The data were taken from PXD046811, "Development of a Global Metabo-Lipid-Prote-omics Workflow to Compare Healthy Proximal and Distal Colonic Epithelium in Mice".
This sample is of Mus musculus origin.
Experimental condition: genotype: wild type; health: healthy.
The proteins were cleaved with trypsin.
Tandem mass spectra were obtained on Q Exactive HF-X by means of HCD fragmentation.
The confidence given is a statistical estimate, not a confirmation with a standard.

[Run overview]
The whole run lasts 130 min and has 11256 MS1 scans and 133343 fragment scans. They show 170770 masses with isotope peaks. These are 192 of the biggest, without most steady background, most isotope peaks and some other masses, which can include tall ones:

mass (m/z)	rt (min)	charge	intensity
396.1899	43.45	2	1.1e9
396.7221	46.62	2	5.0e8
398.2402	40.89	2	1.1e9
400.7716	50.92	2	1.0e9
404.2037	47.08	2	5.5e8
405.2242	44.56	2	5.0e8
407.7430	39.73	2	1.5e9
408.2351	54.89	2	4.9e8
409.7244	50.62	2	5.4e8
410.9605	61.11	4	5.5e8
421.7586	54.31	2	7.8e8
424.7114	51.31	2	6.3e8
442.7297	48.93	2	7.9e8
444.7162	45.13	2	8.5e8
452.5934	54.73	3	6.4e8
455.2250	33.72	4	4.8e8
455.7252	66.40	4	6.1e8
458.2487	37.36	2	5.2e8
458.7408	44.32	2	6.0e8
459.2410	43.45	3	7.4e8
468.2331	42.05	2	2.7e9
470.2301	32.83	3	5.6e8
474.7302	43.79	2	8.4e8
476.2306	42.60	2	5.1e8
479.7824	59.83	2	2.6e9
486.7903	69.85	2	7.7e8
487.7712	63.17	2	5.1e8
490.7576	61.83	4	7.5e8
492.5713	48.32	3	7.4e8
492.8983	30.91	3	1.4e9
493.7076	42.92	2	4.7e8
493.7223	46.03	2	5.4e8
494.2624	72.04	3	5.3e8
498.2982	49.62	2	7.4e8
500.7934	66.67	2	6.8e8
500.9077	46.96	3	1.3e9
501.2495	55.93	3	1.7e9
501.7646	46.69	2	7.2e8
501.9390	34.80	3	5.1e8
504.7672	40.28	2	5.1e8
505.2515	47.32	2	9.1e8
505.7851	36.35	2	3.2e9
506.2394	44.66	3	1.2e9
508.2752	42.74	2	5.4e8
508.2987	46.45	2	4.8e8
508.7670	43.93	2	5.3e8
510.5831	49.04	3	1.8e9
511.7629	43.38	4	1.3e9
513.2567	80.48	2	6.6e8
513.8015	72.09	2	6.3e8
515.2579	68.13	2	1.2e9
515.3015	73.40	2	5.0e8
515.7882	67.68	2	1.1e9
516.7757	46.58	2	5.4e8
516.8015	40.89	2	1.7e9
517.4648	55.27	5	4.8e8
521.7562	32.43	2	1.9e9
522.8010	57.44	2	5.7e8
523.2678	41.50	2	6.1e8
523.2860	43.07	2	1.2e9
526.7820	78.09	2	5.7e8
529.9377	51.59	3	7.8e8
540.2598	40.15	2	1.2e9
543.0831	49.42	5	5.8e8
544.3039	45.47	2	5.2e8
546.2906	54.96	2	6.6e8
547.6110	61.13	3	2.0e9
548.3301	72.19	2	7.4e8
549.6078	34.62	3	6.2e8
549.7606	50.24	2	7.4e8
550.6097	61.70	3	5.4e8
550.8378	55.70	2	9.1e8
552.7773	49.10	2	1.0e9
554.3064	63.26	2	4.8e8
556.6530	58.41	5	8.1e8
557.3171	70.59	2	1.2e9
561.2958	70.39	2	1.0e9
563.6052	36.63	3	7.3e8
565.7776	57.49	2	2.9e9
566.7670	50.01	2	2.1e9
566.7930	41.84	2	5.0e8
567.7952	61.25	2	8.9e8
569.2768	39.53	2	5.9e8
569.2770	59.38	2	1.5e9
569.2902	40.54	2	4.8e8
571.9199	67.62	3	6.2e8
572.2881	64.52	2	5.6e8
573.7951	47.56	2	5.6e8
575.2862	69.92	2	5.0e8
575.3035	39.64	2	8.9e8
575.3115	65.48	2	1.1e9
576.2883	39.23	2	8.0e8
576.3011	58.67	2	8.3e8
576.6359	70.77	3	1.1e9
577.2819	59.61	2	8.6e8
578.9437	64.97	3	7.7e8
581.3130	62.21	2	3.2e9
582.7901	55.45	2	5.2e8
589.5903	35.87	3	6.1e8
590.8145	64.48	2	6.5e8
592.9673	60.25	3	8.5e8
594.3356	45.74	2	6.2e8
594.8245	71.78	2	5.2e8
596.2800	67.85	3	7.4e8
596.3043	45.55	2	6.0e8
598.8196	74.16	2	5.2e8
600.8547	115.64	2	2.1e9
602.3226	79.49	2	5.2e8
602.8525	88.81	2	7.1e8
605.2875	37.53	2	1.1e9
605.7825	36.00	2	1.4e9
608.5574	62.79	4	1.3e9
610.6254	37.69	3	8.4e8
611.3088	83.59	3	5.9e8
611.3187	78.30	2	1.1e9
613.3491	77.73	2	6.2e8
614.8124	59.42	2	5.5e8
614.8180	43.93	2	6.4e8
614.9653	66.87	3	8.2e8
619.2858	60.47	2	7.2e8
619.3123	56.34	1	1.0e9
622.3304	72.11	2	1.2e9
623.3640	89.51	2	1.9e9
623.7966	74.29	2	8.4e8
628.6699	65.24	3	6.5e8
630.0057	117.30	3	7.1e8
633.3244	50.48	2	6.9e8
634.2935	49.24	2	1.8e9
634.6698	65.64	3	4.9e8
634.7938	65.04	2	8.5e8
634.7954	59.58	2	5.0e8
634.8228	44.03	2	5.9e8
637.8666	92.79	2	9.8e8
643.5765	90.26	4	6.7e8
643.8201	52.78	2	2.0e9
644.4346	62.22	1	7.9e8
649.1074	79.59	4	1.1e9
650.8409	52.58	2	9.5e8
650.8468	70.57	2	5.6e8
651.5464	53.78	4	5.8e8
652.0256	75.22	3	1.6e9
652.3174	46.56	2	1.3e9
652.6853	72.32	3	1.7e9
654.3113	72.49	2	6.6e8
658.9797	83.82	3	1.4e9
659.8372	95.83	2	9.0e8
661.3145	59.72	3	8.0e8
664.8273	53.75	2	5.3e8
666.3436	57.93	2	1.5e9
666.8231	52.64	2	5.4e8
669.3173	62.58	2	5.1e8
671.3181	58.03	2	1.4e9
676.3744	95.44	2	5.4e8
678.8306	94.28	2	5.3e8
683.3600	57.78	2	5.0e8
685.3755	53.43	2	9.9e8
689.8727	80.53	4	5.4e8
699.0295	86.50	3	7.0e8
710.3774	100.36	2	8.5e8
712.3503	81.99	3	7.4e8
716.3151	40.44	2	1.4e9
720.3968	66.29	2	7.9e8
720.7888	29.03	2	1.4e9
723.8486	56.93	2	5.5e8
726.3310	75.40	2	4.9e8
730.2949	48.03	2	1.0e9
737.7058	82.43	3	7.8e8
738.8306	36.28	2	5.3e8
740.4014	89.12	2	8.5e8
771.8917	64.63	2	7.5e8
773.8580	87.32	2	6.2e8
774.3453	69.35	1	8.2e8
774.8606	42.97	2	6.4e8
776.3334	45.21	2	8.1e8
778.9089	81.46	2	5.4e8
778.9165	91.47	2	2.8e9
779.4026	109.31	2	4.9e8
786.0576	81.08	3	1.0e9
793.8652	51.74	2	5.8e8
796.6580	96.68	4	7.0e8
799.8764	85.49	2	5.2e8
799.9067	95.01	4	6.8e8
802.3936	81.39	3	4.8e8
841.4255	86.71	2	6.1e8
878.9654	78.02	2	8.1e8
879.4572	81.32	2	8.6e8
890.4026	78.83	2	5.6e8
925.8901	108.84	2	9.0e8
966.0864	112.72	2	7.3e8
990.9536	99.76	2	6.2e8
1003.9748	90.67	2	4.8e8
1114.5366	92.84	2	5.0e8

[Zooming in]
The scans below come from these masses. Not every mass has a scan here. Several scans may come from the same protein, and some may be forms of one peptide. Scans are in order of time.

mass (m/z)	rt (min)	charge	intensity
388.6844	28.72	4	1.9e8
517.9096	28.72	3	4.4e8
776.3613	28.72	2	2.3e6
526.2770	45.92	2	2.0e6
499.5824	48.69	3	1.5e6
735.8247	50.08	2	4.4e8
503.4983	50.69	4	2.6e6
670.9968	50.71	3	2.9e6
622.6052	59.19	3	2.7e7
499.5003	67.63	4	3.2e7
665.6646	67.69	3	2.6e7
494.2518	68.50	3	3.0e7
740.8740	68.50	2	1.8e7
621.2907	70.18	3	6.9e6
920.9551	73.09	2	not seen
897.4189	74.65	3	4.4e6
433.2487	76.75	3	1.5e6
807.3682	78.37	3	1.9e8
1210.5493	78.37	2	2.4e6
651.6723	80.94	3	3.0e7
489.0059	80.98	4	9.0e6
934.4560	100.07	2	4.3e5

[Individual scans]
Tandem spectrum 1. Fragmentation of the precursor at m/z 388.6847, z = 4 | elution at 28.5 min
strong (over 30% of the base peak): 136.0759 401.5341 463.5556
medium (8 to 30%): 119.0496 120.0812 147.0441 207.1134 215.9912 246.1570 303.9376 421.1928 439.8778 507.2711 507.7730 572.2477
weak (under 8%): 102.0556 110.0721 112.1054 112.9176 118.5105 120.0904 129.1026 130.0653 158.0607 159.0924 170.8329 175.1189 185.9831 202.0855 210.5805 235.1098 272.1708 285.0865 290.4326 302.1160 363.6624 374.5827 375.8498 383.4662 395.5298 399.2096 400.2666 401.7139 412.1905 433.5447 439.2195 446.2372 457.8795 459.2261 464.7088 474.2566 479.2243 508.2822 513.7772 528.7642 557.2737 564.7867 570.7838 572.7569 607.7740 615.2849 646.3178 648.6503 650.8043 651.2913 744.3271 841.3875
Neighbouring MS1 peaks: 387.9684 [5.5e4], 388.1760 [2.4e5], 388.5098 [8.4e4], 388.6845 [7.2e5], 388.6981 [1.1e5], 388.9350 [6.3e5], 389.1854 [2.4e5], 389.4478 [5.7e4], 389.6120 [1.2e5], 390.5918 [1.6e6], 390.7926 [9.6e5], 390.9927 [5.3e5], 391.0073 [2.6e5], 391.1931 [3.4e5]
Possible identities:
- YADERDRAEAEAR [secure]
From: Myosin-11 (Myh11, O08638)
Fragment matches:
  102.0556 Imm-E
  136.0759 Imm-Y
  175.1189 y1
  207.1134 a2
  235.1098 b2
  246.1570 y2
  401.5341 y10^3
  401.7139 y7^2
  439.8778 y11^3
  446.2372 y4
  459.2261 y8^2
  463.5556 y12^3
  528.7642 y9-NH3^2
  557.2737 y5-H2O
  646.3178 y6
  650.8043 y11-NH3^2

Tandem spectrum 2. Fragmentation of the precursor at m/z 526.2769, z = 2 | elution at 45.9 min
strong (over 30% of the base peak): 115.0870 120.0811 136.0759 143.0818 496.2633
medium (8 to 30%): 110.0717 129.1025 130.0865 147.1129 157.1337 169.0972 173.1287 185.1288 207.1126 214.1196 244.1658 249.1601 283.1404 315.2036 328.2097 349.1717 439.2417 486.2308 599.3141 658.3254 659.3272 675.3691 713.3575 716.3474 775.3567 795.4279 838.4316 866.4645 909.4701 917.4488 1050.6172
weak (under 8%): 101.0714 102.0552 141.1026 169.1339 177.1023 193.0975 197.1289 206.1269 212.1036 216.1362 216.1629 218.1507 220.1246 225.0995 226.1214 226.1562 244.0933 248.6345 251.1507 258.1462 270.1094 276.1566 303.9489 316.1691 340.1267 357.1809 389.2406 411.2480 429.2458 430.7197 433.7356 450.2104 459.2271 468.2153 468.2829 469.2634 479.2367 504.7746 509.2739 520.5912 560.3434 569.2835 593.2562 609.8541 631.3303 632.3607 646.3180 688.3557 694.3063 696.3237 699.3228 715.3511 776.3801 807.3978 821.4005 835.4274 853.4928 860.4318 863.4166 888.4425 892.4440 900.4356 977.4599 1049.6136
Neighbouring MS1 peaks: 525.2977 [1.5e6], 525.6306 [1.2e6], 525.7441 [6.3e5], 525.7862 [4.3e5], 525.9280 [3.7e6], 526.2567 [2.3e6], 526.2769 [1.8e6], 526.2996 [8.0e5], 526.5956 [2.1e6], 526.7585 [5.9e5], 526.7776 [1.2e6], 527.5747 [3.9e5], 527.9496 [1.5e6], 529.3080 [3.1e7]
Possible identities:
- AAAYDK[Carbamyl]LEK [probable]
From: Myosin-11 (Myh11, O08638)
Fragment matches:
  102.0552 Imm-E
  115.0870 a2
  129.1025 y1-H2O
  130.0865 y1-NH3
  136.0759 Imm-Y
  143.0818 b2
  147.1129 y1
  214.1196 b3
  258.1462 y2-H2O
  276.1566 y2
  389.2406 y3
  560.3434 y4
  675.3691 y5
  821.4005 y6-NH3
  838.4316 y6
  892.4440 y7-NH3
  909.4701 y7

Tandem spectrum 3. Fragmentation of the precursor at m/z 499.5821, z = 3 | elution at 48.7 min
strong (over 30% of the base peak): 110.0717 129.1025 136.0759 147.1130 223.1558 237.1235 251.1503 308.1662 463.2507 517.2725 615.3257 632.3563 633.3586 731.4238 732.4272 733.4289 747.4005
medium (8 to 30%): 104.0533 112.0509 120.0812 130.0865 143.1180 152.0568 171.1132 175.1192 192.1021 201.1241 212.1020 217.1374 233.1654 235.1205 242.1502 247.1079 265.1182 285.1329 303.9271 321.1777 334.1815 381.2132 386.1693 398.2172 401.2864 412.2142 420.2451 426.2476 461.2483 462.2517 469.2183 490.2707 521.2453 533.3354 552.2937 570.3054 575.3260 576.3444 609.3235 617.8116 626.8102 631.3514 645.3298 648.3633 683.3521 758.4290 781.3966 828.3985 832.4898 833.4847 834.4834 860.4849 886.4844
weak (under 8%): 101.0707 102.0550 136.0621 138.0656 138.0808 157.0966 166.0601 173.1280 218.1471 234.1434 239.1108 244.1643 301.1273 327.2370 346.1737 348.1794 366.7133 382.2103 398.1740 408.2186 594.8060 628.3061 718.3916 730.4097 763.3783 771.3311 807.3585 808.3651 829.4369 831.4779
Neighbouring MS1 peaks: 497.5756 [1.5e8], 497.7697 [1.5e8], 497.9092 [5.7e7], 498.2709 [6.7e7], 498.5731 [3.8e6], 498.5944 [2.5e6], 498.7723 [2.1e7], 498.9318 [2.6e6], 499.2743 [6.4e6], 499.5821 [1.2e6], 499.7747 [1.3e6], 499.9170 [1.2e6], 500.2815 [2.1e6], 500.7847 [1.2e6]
Possible identities:
- MLKAEM[Oxidation]EDLVSSK [probable]
From: Myosin-11 (Myh11, O08638)
Fragment matches:
  102.0550 Imm-E
  104.0533 Imm-M
  129.1025 y1-H2O
  130.0865 y1-NH3
  147.1130 y1
  217.1374 a2
  234.1434 y2
  321.1777 y3
  420.2451 y4
  426.2476 b4-H2O
  533.3354 y5
  617.8116 y11-H2O^2
  626.8102 y11^2
  648.3633 y6
  683.3521 y12^2

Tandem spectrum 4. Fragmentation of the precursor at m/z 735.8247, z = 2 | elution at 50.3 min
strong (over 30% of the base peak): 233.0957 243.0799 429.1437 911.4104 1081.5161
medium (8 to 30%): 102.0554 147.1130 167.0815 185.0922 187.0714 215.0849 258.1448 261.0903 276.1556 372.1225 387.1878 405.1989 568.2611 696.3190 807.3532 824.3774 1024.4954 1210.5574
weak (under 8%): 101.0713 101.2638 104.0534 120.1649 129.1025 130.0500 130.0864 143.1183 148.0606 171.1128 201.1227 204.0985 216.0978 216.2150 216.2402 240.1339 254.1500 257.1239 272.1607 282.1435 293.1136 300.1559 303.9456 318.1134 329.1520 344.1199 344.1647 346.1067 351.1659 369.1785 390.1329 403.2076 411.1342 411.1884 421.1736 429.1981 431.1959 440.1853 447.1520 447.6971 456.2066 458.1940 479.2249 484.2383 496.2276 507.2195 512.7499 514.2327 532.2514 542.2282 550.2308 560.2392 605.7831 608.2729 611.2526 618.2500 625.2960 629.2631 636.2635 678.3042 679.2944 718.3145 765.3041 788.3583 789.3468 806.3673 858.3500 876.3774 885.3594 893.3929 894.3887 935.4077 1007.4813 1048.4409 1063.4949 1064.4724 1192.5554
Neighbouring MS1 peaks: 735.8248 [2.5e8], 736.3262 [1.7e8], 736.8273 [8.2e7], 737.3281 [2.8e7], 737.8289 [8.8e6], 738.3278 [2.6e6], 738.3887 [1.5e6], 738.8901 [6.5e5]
Possible identities:
- EMEGLSQQYEEK [secure]
From: Myosin-11 (Myh11, O08638)
Fragment matches:
  101.0713 Imm-Q
  102.0554 a1
  104.0534 Imm-M
  129.1025 y1-H2O
  130.0864 y1-NH3
  143.1183 GL-CO internal
  147.1130 y1
  171.1128 GL internal
  187.0714 EG internal
  201.1227 LS internal
  216.0978 SQ internal
  233.0957 a2
  243.0799 b2-H2O
  257.1239 QQ internal
  258.1448 y2-H2O
  261.0903 b2
  276.1556 y2
  282.1435 EGL-H2O internal
  293.1136 YE internal
  300.1559 EGL internal
  318.1134 MEG internal
  372.1225 b3-H2O
  387.1878 y3-H2O
  390.1329 b3
  405.1989 y3
  421.1736 QYE internal
  429.1437 b4-H2O
  431.1959 MEGL internal
  447.1520 b4
  447.6971 y7-NH3^2
  456.2066 y7^2
  507.2195 SQQY internal
  512.7499 y8^2
  532.2514 y9-H2O^2
  542.2282 b5-H2O
  560.2392 b5
  568.2611 y4
  605.7831 y10^2
  629.2631 b6-H2O
  678.3042 y5-H2O
  679.2944 y5-NH3
  696.3190 y5
  806.3673 y6-H2O
  807.3532 y6-NH3
  824.3774 y6
  893.3929 y7-H2O
  894.3887 y7-NH3
  911.4104 y7
  1024.4954 y8
  1048.4409 b9-H2O
  1081.5161 y9
  1192.5554 y10-H2O
  1210.5574 y10

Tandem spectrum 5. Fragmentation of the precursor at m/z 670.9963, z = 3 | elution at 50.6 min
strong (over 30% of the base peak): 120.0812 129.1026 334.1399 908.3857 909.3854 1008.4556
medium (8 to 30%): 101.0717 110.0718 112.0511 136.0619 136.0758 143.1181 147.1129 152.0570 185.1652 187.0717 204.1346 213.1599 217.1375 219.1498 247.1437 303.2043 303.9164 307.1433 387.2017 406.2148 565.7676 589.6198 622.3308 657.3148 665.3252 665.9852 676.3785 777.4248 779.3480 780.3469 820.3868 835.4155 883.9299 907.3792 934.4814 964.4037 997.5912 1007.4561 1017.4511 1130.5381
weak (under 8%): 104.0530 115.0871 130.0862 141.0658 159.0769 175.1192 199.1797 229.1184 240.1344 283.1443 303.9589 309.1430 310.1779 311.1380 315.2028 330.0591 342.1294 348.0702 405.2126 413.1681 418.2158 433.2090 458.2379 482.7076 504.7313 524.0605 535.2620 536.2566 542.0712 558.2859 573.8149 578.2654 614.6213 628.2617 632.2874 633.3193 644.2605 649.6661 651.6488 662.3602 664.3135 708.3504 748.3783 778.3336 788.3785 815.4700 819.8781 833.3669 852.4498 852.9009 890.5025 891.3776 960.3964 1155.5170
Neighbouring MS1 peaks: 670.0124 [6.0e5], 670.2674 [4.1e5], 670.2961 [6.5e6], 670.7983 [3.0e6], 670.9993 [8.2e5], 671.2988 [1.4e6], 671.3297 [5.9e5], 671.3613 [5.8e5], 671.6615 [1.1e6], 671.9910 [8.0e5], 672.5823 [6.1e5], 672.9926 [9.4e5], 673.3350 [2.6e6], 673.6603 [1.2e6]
Relative to scan 3, this peptide measures about 514.24 Da heavier. Shared peaks include that scan's y1. Moved by the same mass, divided by the ion's charge: scan 3's y2 to 748.3783 (y7 here), y3 to 835.4155 (y8 here), y4 to 934.4814 (y9 here), y11^2 to 883.9299 (y16^2 here).
Possible identities:
- MLKAEM[Oxidation]EDLVSSKDDVGK [probable]
From: Myosin-11 (Myh11, O08638)
Fragment matches:
  104.0530 Imm-M
  129.1026 y1-H2O
  130.0862 y1-NH3
  147.1129 y1
  204.1346 y2
  217.1375 a2
  303.2043 y3
  418.2158 y8^2
  482.7076 b8^2
  589.6198 y16^3
  649.6661 precursor-CH4SO^3
  665.3252 precursor-NH3^3
  748.3783 y7
  788.3785 b14-H2O^2
  819.8781 y15^2
  820.3868 y15^2 isotope
  835.4155 y8
  883.9299 y16^2
  934.4814 y9
  964.4037 b8

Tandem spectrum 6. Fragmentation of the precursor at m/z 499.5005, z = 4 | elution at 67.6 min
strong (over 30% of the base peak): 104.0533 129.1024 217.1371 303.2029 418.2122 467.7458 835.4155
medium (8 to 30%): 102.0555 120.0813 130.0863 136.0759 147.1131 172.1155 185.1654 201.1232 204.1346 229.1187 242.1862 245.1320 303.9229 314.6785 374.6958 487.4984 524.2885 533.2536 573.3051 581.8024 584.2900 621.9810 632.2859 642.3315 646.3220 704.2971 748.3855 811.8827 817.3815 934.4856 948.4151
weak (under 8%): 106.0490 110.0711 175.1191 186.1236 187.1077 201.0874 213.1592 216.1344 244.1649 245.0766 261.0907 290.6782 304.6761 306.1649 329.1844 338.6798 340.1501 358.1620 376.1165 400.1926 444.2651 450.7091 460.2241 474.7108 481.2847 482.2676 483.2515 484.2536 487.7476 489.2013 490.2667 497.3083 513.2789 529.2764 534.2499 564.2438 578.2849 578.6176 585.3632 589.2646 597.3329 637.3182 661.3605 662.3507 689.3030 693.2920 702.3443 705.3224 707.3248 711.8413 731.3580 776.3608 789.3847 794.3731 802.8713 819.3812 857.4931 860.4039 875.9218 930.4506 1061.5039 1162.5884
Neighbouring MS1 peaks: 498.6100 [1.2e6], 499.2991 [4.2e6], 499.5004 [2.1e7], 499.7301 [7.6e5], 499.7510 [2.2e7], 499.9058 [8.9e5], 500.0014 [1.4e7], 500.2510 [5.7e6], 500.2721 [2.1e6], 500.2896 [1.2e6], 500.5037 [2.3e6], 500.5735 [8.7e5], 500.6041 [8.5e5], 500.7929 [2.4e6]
Relative to scan 5, the neutral mass is about 15.99 Da lighter. Recurring here: that scan's y1, y2, y3, y7, y8, y8^2 and y9. Moved by the same mass, divided by the ion's charge: that scan's b8 to 948.4151, b8^2 to 474.7108, y15^2 to 811.8827, y16^2 to 875.9218, y16^3 to 584.2900.
Possible identities:
- MLKAEMEDLVSSKDDVGK [secure]
From: Myosin-11 (Myh11, O08638)
Fragment matches:
  102.0555 Imm-E
  104.0533 Imm-M
  129.1024 y1-H2O
  130.0863 y1-NH3
  147.1131 y1
  185.1654 LV-CO internal
  186.1236 y2-H2O
  187.1077 y2-NH3
  201.0874 AE internal
  201.1232 DL-CO internal
  204.1346 y2
  213.1592 LV internal
  216.1344 SK internal
  217.1371 a2
  229.1187 DL internal
  242.1862 LK internal
  245.0766 ED internal
  245.1320 b2
  261.0907 EM internal
  303.2029 y3
  329.1844 KAE internal
  340.1501 EDL-H2O internal
  358.1620 EDL internal
  374.6958 y7^2
  376.1165 MED internal
  418.2122 y8^2
  444.2651 b4
  460.2241 KAEM internal
  467.7458 y9^2
  474.7108 b8^2
  489.2013 MEDL internal
  524.2885 y10^2
  533.2536 y5
  573.3051 b5
  581.8024 y11^2
  584.2900 y16^3
  621.9810 y17^3
  637.3182 y12-H2O^2
  646.3220 y12^2
  711.8413 y13^2
  731.3580 y7-NH3
  748.3855 y7
  776.3608 y14^2
  789.3847 b14^2
  802.8713 y15-H2O^2
  811.8827 y15^2
  835.4155 y8
  875.9218 y16^2
  934.4856 y9
  948.4151 b8
  1061.5039 b9
  1162.5884 y11

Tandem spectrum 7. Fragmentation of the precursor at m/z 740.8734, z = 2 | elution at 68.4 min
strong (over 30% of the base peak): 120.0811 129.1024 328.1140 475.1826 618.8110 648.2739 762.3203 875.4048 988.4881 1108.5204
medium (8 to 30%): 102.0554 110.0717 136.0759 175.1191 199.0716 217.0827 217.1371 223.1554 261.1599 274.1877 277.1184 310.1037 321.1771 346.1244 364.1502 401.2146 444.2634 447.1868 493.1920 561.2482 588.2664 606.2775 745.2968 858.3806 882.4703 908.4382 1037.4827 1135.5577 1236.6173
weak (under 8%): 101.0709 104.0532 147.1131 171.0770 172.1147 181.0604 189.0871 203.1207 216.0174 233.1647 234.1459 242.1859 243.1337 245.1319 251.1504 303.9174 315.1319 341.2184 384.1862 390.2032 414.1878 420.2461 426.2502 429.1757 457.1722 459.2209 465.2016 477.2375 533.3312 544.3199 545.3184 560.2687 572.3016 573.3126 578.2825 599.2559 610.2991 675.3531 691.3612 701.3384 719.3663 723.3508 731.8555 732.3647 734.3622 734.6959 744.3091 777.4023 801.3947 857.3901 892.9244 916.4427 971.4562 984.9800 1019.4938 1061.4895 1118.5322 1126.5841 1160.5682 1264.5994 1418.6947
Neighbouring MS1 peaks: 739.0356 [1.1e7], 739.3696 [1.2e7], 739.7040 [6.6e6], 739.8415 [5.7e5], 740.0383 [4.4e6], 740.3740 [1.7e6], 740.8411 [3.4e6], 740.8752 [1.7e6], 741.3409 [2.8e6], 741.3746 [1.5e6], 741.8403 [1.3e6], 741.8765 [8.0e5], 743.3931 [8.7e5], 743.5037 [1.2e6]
Against scan 3, this peptide measures about 15.99 Da lighter. Shared peaks include that scan's y1, y2, y3, y4 and y5. Moved by the same mass, divided by the ion's charge: scan 3's y11^2 to 618.8110, y12^2 to 675.3531.
Possible identities:
- MLKAEMEDLVSSK [secure]
From: Myosin-11 (Myh11, O08638)
Fragment matches:
  102.0554 Imm-E
  104.0532 Imm-M
  129.1024 y1-H2O
  147.1131 y1
  217.1371 a2
  234.1459 y2
  245.1319 b2
  321.1771 y3
  420.2461 y4
  426.2502 b4-H2O
  444.2634 b4
  533.3312 y5
  573.3126 b5
  610.2991 y11-NH3^2
  618.8110 y11^2
  675.3531 y12^2
  732.3647 precursor-NH3^2
  777.4023 y7
  908.4382 y8
  1037.4827 y9
  1108.5204 y10
  1160.5682 b10
  1236.6173 y11
Probably co-isolated: ESEFLLNSC[Carbamidomethyl]PER [z=2] - y1 175.1191, b2 217.0827, b3 346.1244, y3 401.2146, b4 493.1920, y4 561.2482, b5 606.2775, y5 648.2739, b6 719.3663, y6 762.3203, y7 875.4048, y8 988.4881, y9 1135.5577, y10 1264.5994

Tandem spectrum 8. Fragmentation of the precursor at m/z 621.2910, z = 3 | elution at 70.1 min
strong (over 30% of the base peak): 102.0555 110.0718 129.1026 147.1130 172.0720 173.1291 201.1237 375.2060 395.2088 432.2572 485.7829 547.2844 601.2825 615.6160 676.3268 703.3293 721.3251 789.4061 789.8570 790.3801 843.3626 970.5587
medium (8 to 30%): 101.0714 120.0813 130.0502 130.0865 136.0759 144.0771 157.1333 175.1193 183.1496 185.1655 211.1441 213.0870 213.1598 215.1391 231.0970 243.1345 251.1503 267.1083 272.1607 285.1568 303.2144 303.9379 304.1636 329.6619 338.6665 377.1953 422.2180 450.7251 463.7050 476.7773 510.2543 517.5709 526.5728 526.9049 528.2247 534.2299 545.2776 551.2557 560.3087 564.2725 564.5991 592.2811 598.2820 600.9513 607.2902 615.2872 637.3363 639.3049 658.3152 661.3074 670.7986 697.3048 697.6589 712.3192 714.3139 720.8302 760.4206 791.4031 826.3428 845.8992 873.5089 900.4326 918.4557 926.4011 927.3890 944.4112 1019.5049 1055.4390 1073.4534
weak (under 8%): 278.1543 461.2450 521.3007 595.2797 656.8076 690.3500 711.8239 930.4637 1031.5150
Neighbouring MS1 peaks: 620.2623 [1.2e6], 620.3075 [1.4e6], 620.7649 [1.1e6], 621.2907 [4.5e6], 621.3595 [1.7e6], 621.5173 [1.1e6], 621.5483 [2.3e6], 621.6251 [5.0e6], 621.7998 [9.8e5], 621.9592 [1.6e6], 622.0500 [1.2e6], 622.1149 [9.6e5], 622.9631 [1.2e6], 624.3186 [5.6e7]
Possible identities:
- [Carbamyl]-QLHEYETELEDERK [probable]
From: Myosin-11 (Myh11, O08638)
Fragment matches:
  101.0714 Imm-Q
  102.0555 Imm-E
  110.0718 Imm-H
  129.1026 y1-H2O
  130.0865 y1-NH3
  136.0759 Imm-Y
  144.0771 a1
  147.1130 y1
  172.0720 b1
  213.0870 ET-H2O internal
  215.1391 EL-CO internal
  231.0970 ET internal
  243.1345 EL internal
  251.1503 LH internal
  267.1083 HE internal
  285.1568 b2
  303.2144 y2
  329.6619 y5-H2O^2
  338.6665 y5^2
  395.2088 y6^2
  422.2180 b3
  432.2572 y3
  450.7251 y7-H2O^2
  463.7050 b7-H2O^2
  510.2543 y8^2
  526.5728 y12^3
  526.9049 y12^3 isotope
  528.2247 b8-H2O^2
  534.2299 b4-NH3
  547.2844 y4
  551.2557 b4
  564.2725 y13^3
  615.2872 precursor-H2O^3
  615.6160 precursor-NH3^3
  658.3152 y5-H2O
  676.3268 y5
  711.8239 y11-H2O^2
  712.3192 y11-NH3^2
  714.3139 b5
  720.8302 y11^2
  789.4061 y6
  826.3428 b6-NH3
  843.3626 b6
  845.8992 y13^2
  918.4557 y7
  926.4011 b7-H2O
  927.3890 b7-NH3
  944.4112 b7
  1019.5049 y8
  1055.4390 b8-H2O
  1073.4534 b8

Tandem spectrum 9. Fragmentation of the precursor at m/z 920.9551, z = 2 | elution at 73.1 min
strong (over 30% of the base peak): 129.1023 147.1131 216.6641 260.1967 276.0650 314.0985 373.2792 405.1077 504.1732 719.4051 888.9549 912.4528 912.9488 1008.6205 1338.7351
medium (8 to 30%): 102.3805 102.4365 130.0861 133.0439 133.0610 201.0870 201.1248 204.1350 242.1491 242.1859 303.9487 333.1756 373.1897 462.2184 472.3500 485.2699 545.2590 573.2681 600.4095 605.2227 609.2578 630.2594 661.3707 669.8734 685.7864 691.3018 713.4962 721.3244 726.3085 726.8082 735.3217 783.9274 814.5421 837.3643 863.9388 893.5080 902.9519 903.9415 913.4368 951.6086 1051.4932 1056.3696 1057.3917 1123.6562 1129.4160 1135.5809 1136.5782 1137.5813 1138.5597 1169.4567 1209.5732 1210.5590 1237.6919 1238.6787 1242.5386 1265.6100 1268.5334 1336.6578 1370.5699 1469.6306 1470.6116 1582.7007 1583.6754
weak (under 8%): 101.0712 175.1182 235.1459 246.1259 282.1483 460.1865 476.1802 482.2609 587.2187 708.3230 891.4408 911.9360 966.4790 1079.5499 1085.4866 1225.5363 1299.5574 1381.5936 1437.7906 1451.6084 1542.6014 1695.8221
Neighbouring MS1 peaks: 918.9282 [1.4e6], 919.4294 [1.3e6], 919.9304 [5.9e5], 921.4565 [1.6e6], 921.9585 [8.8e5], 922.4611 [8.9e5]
Possible identities:
- KLQDFASTIEVM[Oxidation]EEGK [probable]
From: Myosin-11 (Myh11, O08638)
Fragment matches:
  101.0712 Imm-Q
  129.1023 y1-H2O
  130.0861 y1-NH3
  147.1131 y1
  204.1350 y2
  242.1859 b2
  333.1756 y3
  462.2184 y4
  485.2699 b4
  545.2590 y5-CH4SO
  609.2578 y5
  691.3018 y6-NH3
  708.3230 y6
  837.3643 y7
  888.9549 precursor-CH4SO^2
  911.9360 precursor-H2O^2
  1051.4932 y9
  1209.5732 y11
  1582.7007 y14-NH3

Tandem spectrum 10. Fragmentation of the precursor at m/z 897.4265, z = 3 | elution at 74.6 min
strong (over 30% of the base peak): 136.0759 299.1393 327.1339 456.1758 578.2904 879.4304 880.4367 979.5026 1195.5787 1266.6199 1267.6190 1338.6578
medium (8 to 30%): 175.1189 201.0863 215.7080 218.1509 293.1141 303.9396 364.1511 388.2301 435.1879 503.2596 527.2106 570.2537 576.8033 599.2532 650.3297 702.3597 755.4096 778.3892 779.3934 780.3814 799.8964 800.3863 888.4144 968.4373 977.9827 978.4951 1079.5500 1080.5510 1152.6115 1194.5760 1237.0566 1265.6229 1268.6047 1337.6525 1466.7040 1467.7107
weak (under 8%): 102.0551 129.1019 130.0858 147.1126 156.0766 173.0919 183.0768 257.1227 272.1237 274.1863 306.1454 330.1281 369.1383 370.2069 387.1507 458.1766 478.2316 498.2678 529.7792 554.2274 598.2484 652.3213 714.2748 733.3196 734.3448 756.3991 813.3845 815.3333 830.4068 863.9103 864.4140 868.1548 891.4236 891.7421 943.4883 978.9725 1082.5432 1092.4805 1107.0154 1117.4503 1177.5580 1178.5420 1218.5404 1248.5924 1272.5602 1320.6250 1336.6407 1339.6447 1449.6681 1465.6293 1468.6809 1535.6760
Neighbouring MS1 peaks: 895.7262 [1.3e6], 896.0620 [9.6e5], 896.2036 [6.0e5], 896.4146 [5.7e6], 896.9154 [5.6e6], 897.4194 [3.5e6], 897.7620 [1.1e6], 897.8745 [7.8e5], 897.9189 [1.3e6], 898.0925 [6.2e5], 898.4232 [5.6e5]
Possible identities:
- LRQLEDERN[Deamidated]SLQDQLDEEMEAK [favoured]
From: Myosin-11 (Myh11, O08638), if the peptide is right
Fragment matches:
  102.0551 Imm-E
  129.1019 y1-H2O
  130.0858 y1-NH3
  147.1126 y1
  218.1509 y2
  478.2316 y4
  578.2904 b9^2
  755.4096 b6
  799.8964 b13^2
  863.9103 b14^2
  864.4140 b14^2 isotope
  891.4236 precursor-H2O^3
  891.7421 precursor-NH3^3
  968.4373 y16^2
  977.9827 b16^2
  1092.4805 y9
  1107.0154 b18^2
  1237.0566 b20^2
  1272.5602 b21^2
  1338.6578 b11-NH3
  1466.7040 b12-NH3
  1467.7107 b12-NH3 isotope
  1535.6760 y13

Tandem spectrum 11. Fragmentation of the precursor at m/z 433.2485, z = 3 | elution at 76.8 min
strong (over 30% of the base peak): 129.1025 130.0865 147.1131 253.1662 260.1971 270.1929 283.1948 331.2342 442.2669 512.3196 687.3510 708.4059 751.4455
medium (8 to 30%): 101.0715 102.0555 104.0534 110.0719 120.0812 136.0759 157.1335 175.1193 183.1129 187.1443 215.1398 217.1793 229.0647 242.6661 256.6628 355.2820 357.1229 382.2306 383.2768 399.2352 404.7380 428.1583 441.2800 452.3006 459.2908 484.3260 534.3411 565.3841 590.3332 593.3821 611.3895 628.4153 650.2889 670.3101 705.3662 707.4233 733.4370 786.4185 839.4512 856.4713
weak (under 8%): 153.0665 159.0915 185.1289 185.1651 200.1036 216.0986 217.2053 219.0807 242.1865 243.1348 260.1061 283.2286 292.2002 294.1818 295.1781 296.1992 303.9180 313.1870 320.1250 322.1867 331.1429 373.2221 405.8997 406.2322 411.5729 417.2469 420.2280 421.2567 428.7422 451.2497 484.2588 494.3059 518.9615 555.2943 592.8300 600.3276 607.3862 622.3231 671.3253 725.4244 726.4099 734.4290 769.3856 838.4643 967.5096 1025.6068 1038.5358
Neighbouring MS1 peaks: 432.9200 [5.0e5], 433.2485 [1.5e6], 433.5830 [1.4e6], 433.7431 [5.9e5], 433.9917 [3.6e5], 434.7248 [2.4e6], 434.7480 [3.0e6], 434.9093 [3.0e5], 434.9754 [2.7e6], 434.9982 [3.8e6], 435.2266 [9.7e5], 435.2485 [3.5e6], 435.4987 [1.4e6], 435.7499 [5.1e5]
Possible identities:
- LRLEVN[Ammonia-loss]MQALK [favoured]
From: Myosin-11 (Myh11, O08638), if the peptide is right
Fragment matches:
  101.0715 Imm-Q
  102.0555 Imm-E
  104.0534 Imm-M
  129.1025 y1-H2O
  130.0865 y1-NH3
  147.1131 y1
  157.1335 AL-CO internal
  185.1289 AL internal
  200.1036 QA internal
  215.1398 LE-CO internal
  229.0647 N[Ammonia-loss]M internal
  242.1865 y2-H2O
  243.1348 LE internal
  253.1662 b2-NH3
  256.6628 b4^2
  260.1061 MQ internal
  260.1971 y2
  270.1929 b2
  313.1870 QAL internal
  331.1429 MQA internal
  331.2342 y3
  355.2820 a3
  357.1229 N[Ammonia-loss]MQ internal
  383.2768 b3
  399.2352 RLE internal
  420.2280 b7^2
  428.1583 N[Ammonia-loss]MQA internal
  441.2800 y4-H2O
  442.2669 y4-NH3
  459.2908 y4
  484.2588 b8^2
  484.3260 a4
  494.3059 b4-H2O
  512.3196 b4
  590.3332 y5
  592.8300 y10^2
  593.3821 b5-H2O
  611.3895 b5
  687.3510 y6
  708.4059 b6
  769.3856 y7-NH3
  786.4185 y7
  839.4512 b7
  967.5096 b8
  1038.5358 b9

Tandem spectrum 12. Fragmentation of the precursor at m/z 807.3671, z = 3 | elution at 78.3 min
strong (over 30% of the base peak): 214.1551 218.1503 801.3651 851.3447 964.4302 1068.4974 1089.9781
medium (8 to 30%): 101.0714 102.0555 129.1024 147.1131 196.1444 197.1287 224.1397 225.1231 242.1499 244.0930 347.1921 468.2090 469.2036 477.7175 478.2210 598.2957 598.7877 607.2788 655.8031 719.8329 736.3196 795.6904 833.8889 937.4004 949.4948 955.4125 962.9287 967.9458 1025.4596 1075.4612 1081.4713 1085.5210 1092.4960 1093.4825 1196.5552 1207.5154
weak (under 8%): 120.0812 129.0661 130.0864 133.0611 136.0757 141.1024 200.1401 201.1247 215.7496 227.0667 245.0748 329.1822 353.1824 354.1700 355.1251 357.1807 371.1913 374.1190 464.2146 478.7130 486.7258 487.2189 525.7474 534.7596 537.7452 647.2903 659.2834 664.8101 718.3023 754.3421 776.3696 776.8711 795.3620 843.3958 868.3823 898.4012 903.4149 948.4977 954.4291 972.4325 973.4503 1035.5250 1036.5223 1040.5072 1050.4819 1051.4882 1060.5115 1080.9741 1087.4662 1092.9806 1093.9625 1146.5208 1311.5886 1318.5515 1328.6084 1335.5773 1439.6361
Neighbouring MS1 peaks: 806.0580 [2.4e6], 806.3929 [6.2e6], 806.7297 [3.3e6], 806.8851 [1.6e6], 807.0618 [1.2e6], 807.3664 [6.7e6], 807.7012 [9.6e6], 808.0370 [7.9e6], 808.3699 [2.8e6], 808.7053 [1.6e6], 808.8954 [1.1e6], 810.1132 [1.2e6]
Possible identities:
- QLEDERNSLQDQLDEEMEAK [secure]
From: Myosin-11 (Myh11, O08638)
Fragment matches:
  101.0714 a1
  102.0555 Imm-E
  129.1024 y1-H2O
  130.0864 y1-NH3
  147.1131 y1
  200.1401 y2-H2O
  201.1247 y2-NH3
  214.1551 a2
  218.1503 y2
  224.1397 b2-H2O
  225.1231 b2-NH3
  227.0667 ED-H2O internal
  242.1499 b2
  244.0930 QD internal
  245.0748 ED internal
  329.1822 y3-H2O
  347.1921 y3
  353.1824 b3-H2O
  354.1700 b3-NH3
  371.1913 b3
  374.1190 EDE internal
  468.2090 b4-H2O
  477.7175 b8-H2O^2
  486.7258 b8^2
  534.7596 b9-NH3^2
  537.7452 y9-H2O^2
  598.2957 b10-H2O^2
  598.7877 b10-NH3^2
  607.2788 y5
  655.8031 b11-H2O^2
  659.2834 y11-H2O^2
  664.8101 b11^2
  718.3023 y6-H2O
  719.8329 b12-H2O^2
  736.3196 y6
  754.3421 b6-NH3
  776.3696 b13-H2O^2
  776.8711 b13-NH3^2
  801.3651 precursor-H2O^3
  833.8889 b14-H2O^2
  851.3447 y7
  868.3823 b7-NH3
  898.4012 b15-H2O^2
  903.4149 y15^2
  954.4291 b8-H2O
  955.4125 b8-NH3
  962.9287 b16-H2O^2
  964.4302 y8
  967.9458 y16^2
  972.4325 b8
  1025.4596 y17^2
  1068.4974 b9-NH3
  1075.4612 y9-NH3
  1080.9741 y18-H2O^2
  1081.4713 y18-NH3^2
  1085.5210 b9
  1089.9781 y18^2
  1092.4960 y9
  1092.9806 b18-H2O^2
  1093.4825 b18-H2O^2 isotope
  1146.5208 y19^2
  1196.5552 b10-NH3
  1207.5154 y10
  1311.5886 b11-NH3
  1318.5515 y11-NH3
  1328.6084 b11
  1335.5773 y11
  1439.6361 b12-NH3

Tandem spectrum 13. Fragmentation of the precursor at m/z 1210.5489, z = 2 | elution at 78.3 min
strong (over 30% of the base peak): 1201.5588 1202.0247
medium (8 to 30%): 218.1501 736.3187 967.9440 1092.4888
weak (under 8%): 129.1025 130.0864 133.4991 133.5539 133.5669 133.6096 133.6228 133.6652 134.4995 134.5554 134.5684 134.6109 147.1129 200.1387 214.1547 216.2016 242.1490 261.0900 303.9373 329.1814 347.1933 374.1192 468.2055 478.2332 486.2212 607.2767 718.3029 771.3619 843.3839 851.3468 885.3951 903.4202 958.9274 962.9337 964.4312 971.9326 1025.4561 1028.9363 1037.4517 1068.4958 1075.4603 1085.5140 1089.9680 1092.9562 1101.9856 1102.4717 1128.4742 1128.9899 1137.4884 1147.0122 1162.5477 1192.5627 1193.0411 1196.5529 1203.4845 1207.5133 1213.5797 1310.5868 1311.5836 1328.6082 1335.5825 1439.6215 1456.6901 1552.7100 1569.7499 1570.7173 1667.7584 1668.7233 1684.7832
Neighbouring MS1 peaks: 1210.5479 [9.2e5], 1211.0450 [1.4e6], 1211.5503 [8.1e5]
Same neutral mass as scan 12, in a different charge state and at about the same time. Recurring here: that scan's y8, y9, y10, y11, y15^2, y16^2, y17^2 and y18^2.
Possible identities:
- QLEDERNSLQDQLDEEMEAK [secure]
From: Myosin-11 (Myh11, O08638)
Fragment matches:
  129.1025 y1-H2O
  130.0864 y1-NH3
  147.1129 y1
  200.1387 y2-H2O
  214.1547 a2
  218.1501 y2
  242.1490 b2
  261.0900 EM internal
  329.1814 y3-H2O
  347.1933 y3
  374.1192 EDE internal
  468.2055 b4-H2O
  478.2332 y4
  486.2212 b4
  607.2767 y5
  718.3029 y6-H2O
  736.3187 y6
  771.3619 b6
  851.3468 y7
  903.4202 y15^2
  958.9274 y16-H2O^2
  962.9337 b16-H2O^2
  964.4312 y8
  967.9440 y16^2
  971.9326 b16^2
  1025.4561 y17^2
  1028.9363 b17-NH3^2
  1037.4517 b17^2
  1068.4958 b9-NH3
  1075.4603 y9-NH3
  1085.5140 b9
  1089.9680 y18^2
  1092.4888 y9
  1101.9856 b18^2
  1128.9899 b19-NH3^2
  1137.4884 b19^2
  1196.5529 b10-NH3
  1202.0247 precursor-NH3^2
  1207.5133 y10
  1213.5797 b10
  1310.5868 b11-H2O
  1311.5836 b11-NH3
  1328.6082 b11
  1335.5825 y11
  1552.7100 b13-NH3
  1569.7499 b13
  1667.7584 b14-NH3
  1684.7832 b14

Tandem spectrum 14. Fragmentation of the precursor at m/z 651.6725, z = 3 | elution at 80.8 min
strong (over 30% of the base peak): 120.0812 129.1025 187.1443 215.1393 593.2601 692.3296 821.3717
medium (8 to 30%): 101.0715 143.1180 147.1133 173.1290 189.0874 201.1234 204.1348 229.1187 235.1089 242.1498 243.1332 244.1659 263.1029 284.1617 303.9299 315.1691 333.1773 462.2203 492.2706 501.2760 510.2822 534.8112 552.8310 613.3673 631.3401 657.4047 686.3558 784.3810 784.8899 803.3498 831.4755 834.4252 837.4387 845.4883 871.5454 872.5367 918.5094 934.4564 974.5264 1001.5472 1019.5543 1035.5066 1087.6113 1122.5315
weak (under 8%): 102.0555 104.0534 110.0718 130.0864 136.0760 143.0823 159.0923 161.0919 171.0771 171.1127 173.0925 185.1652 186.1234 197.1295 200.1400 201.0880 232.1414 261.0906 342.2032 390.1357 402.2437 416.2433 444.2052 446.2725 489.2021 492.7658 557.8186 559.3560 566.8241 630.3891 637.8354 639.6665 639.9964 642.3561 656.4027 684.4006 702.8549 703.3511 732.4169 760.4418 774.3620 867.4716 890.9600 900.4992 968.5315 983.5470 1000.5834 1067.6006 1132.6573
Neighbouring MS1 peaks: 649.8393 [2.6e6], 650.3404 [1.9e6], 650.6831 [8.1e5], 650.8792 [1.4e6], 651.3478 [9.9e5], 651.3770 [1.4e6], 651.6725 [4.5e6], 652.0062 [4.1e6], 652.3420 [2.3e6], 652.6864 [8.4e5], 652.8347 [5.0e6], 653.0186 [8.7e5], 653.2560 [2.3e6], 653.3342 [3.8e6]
Compared with scan 9, this peptide measures about 112.10 Da heavier. Recurring here: scan 9's y1, y2, y3 and y4.
Possible identities:
- KKLQDFASTIEVMEEGK [secure]
From: Myosin-11 (Myh11, O08638)
Fragment matches:
  101.0715 Imm-Q
  102.0555 Imm-E
  104.0534 Imm-M
  120.0812 Imm-F
  129.1025 b2^2
  130.0864 y1-NH3
  147.1133 y1
  161.0919 ST-CO internal
  171.0771 ST-H2O internal
  186.1234 y2-H2O
  189.0874 ST internal
  201.1234 EV-CO internal
  204.1348 y2
  229.1187 EV internal
  235.1089 DF-CO internal
  242.1498 LQ internal
  243.1332 IE internal
  261.0906 ME internal
  263.1029 DF internal
  315.1691 y3-H2O
  333.1773 y3
  342.2032 IEV internal
  390.1357 MEE internal
  416.2433 b7^2
  444.2052 y4-H2O
  462.2203 y4
  489.2021 EVME internal
  501.2760 b9-H2O^2
  510.2822 b9^2
  557.8186 b10-H2O^2
  566.8241 b10^2
  593.2601 y5
  613.3673 b5
  631.3401 b11^2
  692.3296 y6
  760.4418 b6
  821.3717 y7
  831.4755 b7
  900.4992 b8-H2O
  918.5094 b8
  934.4564 y8
  1001.5472 b9-H2O
  1019.5543 b9
  1035.5066 y9
  1122.5315 y10
Probably co-isolated: TLLENTAITIGR [z=2] - b2 215.1393, y2 232.1414, y4 446.2725, y5 559.3560, y8 845.4883, y9 974.5264, y10 1087.6113

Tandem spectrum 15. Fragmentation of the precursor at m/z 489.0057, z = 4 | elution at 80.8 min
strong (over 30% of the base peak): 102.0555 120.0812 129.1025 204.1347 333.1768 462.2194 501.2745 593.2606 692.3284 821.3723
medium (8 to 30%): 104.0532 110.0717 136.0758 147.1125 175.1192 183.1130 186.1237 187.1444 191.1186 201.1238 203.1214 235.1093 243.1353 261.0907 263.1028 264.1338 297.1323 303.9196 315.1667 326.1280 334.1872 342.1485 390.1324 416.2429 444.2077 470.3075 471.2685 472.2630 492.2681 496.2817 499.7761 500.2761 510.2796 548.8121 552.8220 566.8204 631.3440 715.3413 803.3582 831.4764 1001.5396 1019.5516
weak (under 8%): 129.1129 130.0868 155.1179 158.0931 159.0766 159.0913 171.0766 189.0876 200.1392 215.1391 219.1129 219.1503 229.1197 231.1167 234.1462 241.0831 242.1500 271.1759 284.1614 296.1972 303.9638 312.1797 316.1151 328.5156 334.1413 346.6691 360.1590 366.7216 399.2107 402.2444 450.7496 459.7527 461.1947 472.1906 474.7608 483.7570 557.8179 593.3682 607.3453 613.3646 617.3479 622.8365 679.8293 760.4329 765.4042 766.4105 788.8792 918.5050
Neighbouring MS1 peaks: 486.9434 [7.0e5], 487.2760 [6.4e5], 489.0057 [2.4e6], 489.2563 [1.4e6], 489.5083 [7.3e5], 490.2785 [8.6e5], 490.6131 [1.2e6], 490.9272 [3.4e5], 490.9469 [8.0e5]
Same neutral mass as scan 14, in a different charge state and at about the same time. Recurring here: that scan's b11^2, y1, y2, y3, y4, y5, y6 and y7.
Possible identities:
- KKLQDFASTIEVMEEGK [secure]
From: Myosin-11 (Myh11, O08638)
Fragment matches:
  102.0555 Imm-E
  104.0532 Imm-M
  120.0812 Imm-F
  129.1025 b2^2
  130.0868 y1-NH3
  147.1125 y1
  159.0766 AS internal
  171.0766 ST-H2O internal
  186.1237 y2-H2O
  187.1444 TI-CO internal
  189.0876 ST internal
  191.1186 FA-CO internal
  201.1238 EV-CO internal
  203.1214 VM-CO internal
  204.1347 y2
  215.1391 TI internal
  219.1129 FA internal
  229.1197 EV internal
  231.1167 VM internal
  235.1093 DF-CO internal
  242.1500 LQ internal
  243.1353 IE internal
  261.0907 ME internal
  263.1028 DF internal
  297.1323 y5^2
  315.1667 y3-H2O
  316.1151 EEG internal
  333.1768 y3
  334.1413 DFA internal
  342.1485 EVM-H2O internal
  346.6691 y6^2
  360.1590 EVM internal
  390.1324 MEE internal
  416.2429 b7^2
  444.2077 y4-H2O
  450.7496 b8-H2O^2
  459.7527 b8^2
  462.2194 y4
  501.2745 b9-H2O^2
  510.2796 b9^2
  557.8179 b10-H2O^2
  566.8204 b10^2
  593.2606 y5
  613.3646 b5
  622.8365 b11-NH3^2
  631.3440 b11^2
  692.3284 y6
  760.4329 b6
  803.3582 y7-H2O
  821.3723 y7
  831.4764 b7
  918.5050 b8
  1001.5396 b9-H2O
  1019.5516 b9

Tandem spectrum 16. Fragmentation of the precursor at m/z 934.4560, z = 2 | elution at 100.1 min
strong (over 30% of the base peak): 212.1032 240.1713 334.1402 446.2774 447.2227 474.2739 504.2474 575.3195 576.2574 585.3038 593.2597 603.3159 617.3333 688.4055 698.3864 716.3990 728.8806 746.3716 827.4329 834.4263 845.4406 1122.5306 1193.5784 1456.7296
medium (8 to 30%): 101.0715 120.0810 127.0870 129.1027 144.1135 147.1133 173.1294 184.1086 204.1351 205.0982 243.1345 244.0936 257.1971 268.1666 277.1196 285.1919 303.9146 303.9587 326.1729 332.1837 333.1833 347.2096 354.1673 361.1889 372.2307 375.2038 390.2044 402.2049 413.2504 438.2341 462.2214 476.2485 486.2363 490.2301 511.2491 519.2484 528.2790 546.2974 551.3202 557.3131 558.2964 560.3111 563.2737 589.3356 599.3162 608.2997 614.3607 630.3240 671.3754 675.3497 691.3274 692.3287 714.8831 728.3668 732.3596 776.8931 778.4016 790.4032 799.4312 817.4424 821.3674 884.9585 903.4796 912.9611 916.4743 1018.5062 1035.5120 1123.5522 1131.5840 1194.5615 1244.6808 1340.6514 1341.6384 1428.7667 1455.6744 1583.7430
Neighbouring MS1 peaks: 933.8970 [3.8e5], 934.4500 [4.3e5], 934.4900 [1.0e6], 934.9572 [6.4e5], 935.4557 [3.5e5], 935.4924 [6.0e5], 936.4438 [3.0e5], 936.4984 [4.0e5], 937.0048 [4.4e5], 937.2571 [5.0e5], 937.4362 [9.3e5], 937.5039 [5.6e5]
Relative to scan 9, this peptide measures about 27.00 Da heavier. The peaks in common include that scan's y1, y2, y3 and y4.
Possible identities:
- K[Carbamyl]LQDFASTIEVMEEGK [probable]
From: Myosin-11 (Myh11, O08638)
Fragment matches:
  101.0715 Imm-Q
  120.0810 Imm-F
  129.1027 y1-H2O
  144.1135 a1
  147.1133 y1
  204.1351 y2
  257.1971 a2
  268.1666 b2-NH3
  285.1919 b2
  333.1833 y3
  334.1402 DFA internal
  413.2504 b3
  462.2214 y4
  504.2474 LQDF internal
  511.2491 b4-NH3
  528.2790 b4
  593.2597 y5
  675.3497 b5
  692.3287 y6
  728.3668 b6-H2O
  746.3716 b6
  821.3674 y7
  1035.5120 y9
  1122.5306 y10
  1193.5784 y11
  1340.6514 y12
  1455.6744 y13
  1583.7430 y14

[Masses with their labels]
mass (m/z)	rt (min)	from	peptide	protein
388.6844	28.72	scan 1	YADERDRAEAEAR	Myh11
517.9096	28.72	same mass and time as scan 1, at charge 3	YADERDRAEAEAR	Myh11
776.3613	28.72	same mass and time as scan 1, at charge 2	YADERDRAEAEAR	Myh11
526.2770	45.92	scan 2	AAAYDK[Carbamyl]LEK	Myh11
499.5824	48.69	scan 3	MLKAEM[Oxidation]EDLVSSK	Myh11
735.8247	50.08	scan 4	EMEGLSQQYEEK	Myh11
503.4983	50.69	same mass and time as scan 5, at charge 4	MLKAEM[Oxidation]EDLVSSKDDVGK	Myh11
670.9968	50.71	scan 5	MLKAEM[Oxidation]EDLVSSKDDVGK	Myh11
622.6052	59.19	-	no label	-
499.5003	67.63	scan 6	MLKAEMEDLVSSKDDVGK	Myh11
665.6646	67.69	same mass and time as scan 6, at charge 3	MLKAEMEDLVSSKDDVGK	Myh11
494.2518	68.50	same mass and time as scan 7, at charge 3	MLKAEMEDLVSSK	Myh11
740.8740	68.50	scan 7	MLKAEMEDLVSSK	Myh11
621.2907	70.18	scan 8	[Carbamyl]-QLHEYETELEDERK	Myh11
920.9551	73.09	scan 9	KLQDFASTIEVM[Oxidation]EEGK	Myh11
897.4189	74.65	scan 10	LRQLEDERN[Deamidated]SLQDQLDEEMEAK (uncertain)	Myh11, if the peptide is right
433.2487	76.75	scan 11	LRLEVN[Ammonia-loss]MQALK (uncertain)	Myh11, if the peptide is right
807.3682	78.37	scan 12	QLEDERNSLQDQLDEEMEAK	Myh11
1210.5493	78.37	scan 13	QLEDERNSLQDQLDEEMEAK	Myh11
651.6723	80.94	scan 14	KKLQDFASTIEVMEEGK	Myh11
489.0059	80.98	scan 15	KKLQDFASTIEVMEEGK	Myh11
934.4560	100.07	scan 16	K[Carbamyl]LQDFASTIEVMEEGK	Myh11

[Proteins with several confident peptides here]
- Scans 1, 2, 3, 4, 5, 6, 7, 8, 9, 12, 13, 14, 15 and 16: 9 peptides of Myosin-11 (Myh11, O08638). These scans cover residues 1340-1359, 1378-1394, 1400-1420, 1467-1479, 1508-1525 and 1597-1610 of its 1972 residues. Scans 10 and 11 may belong here too.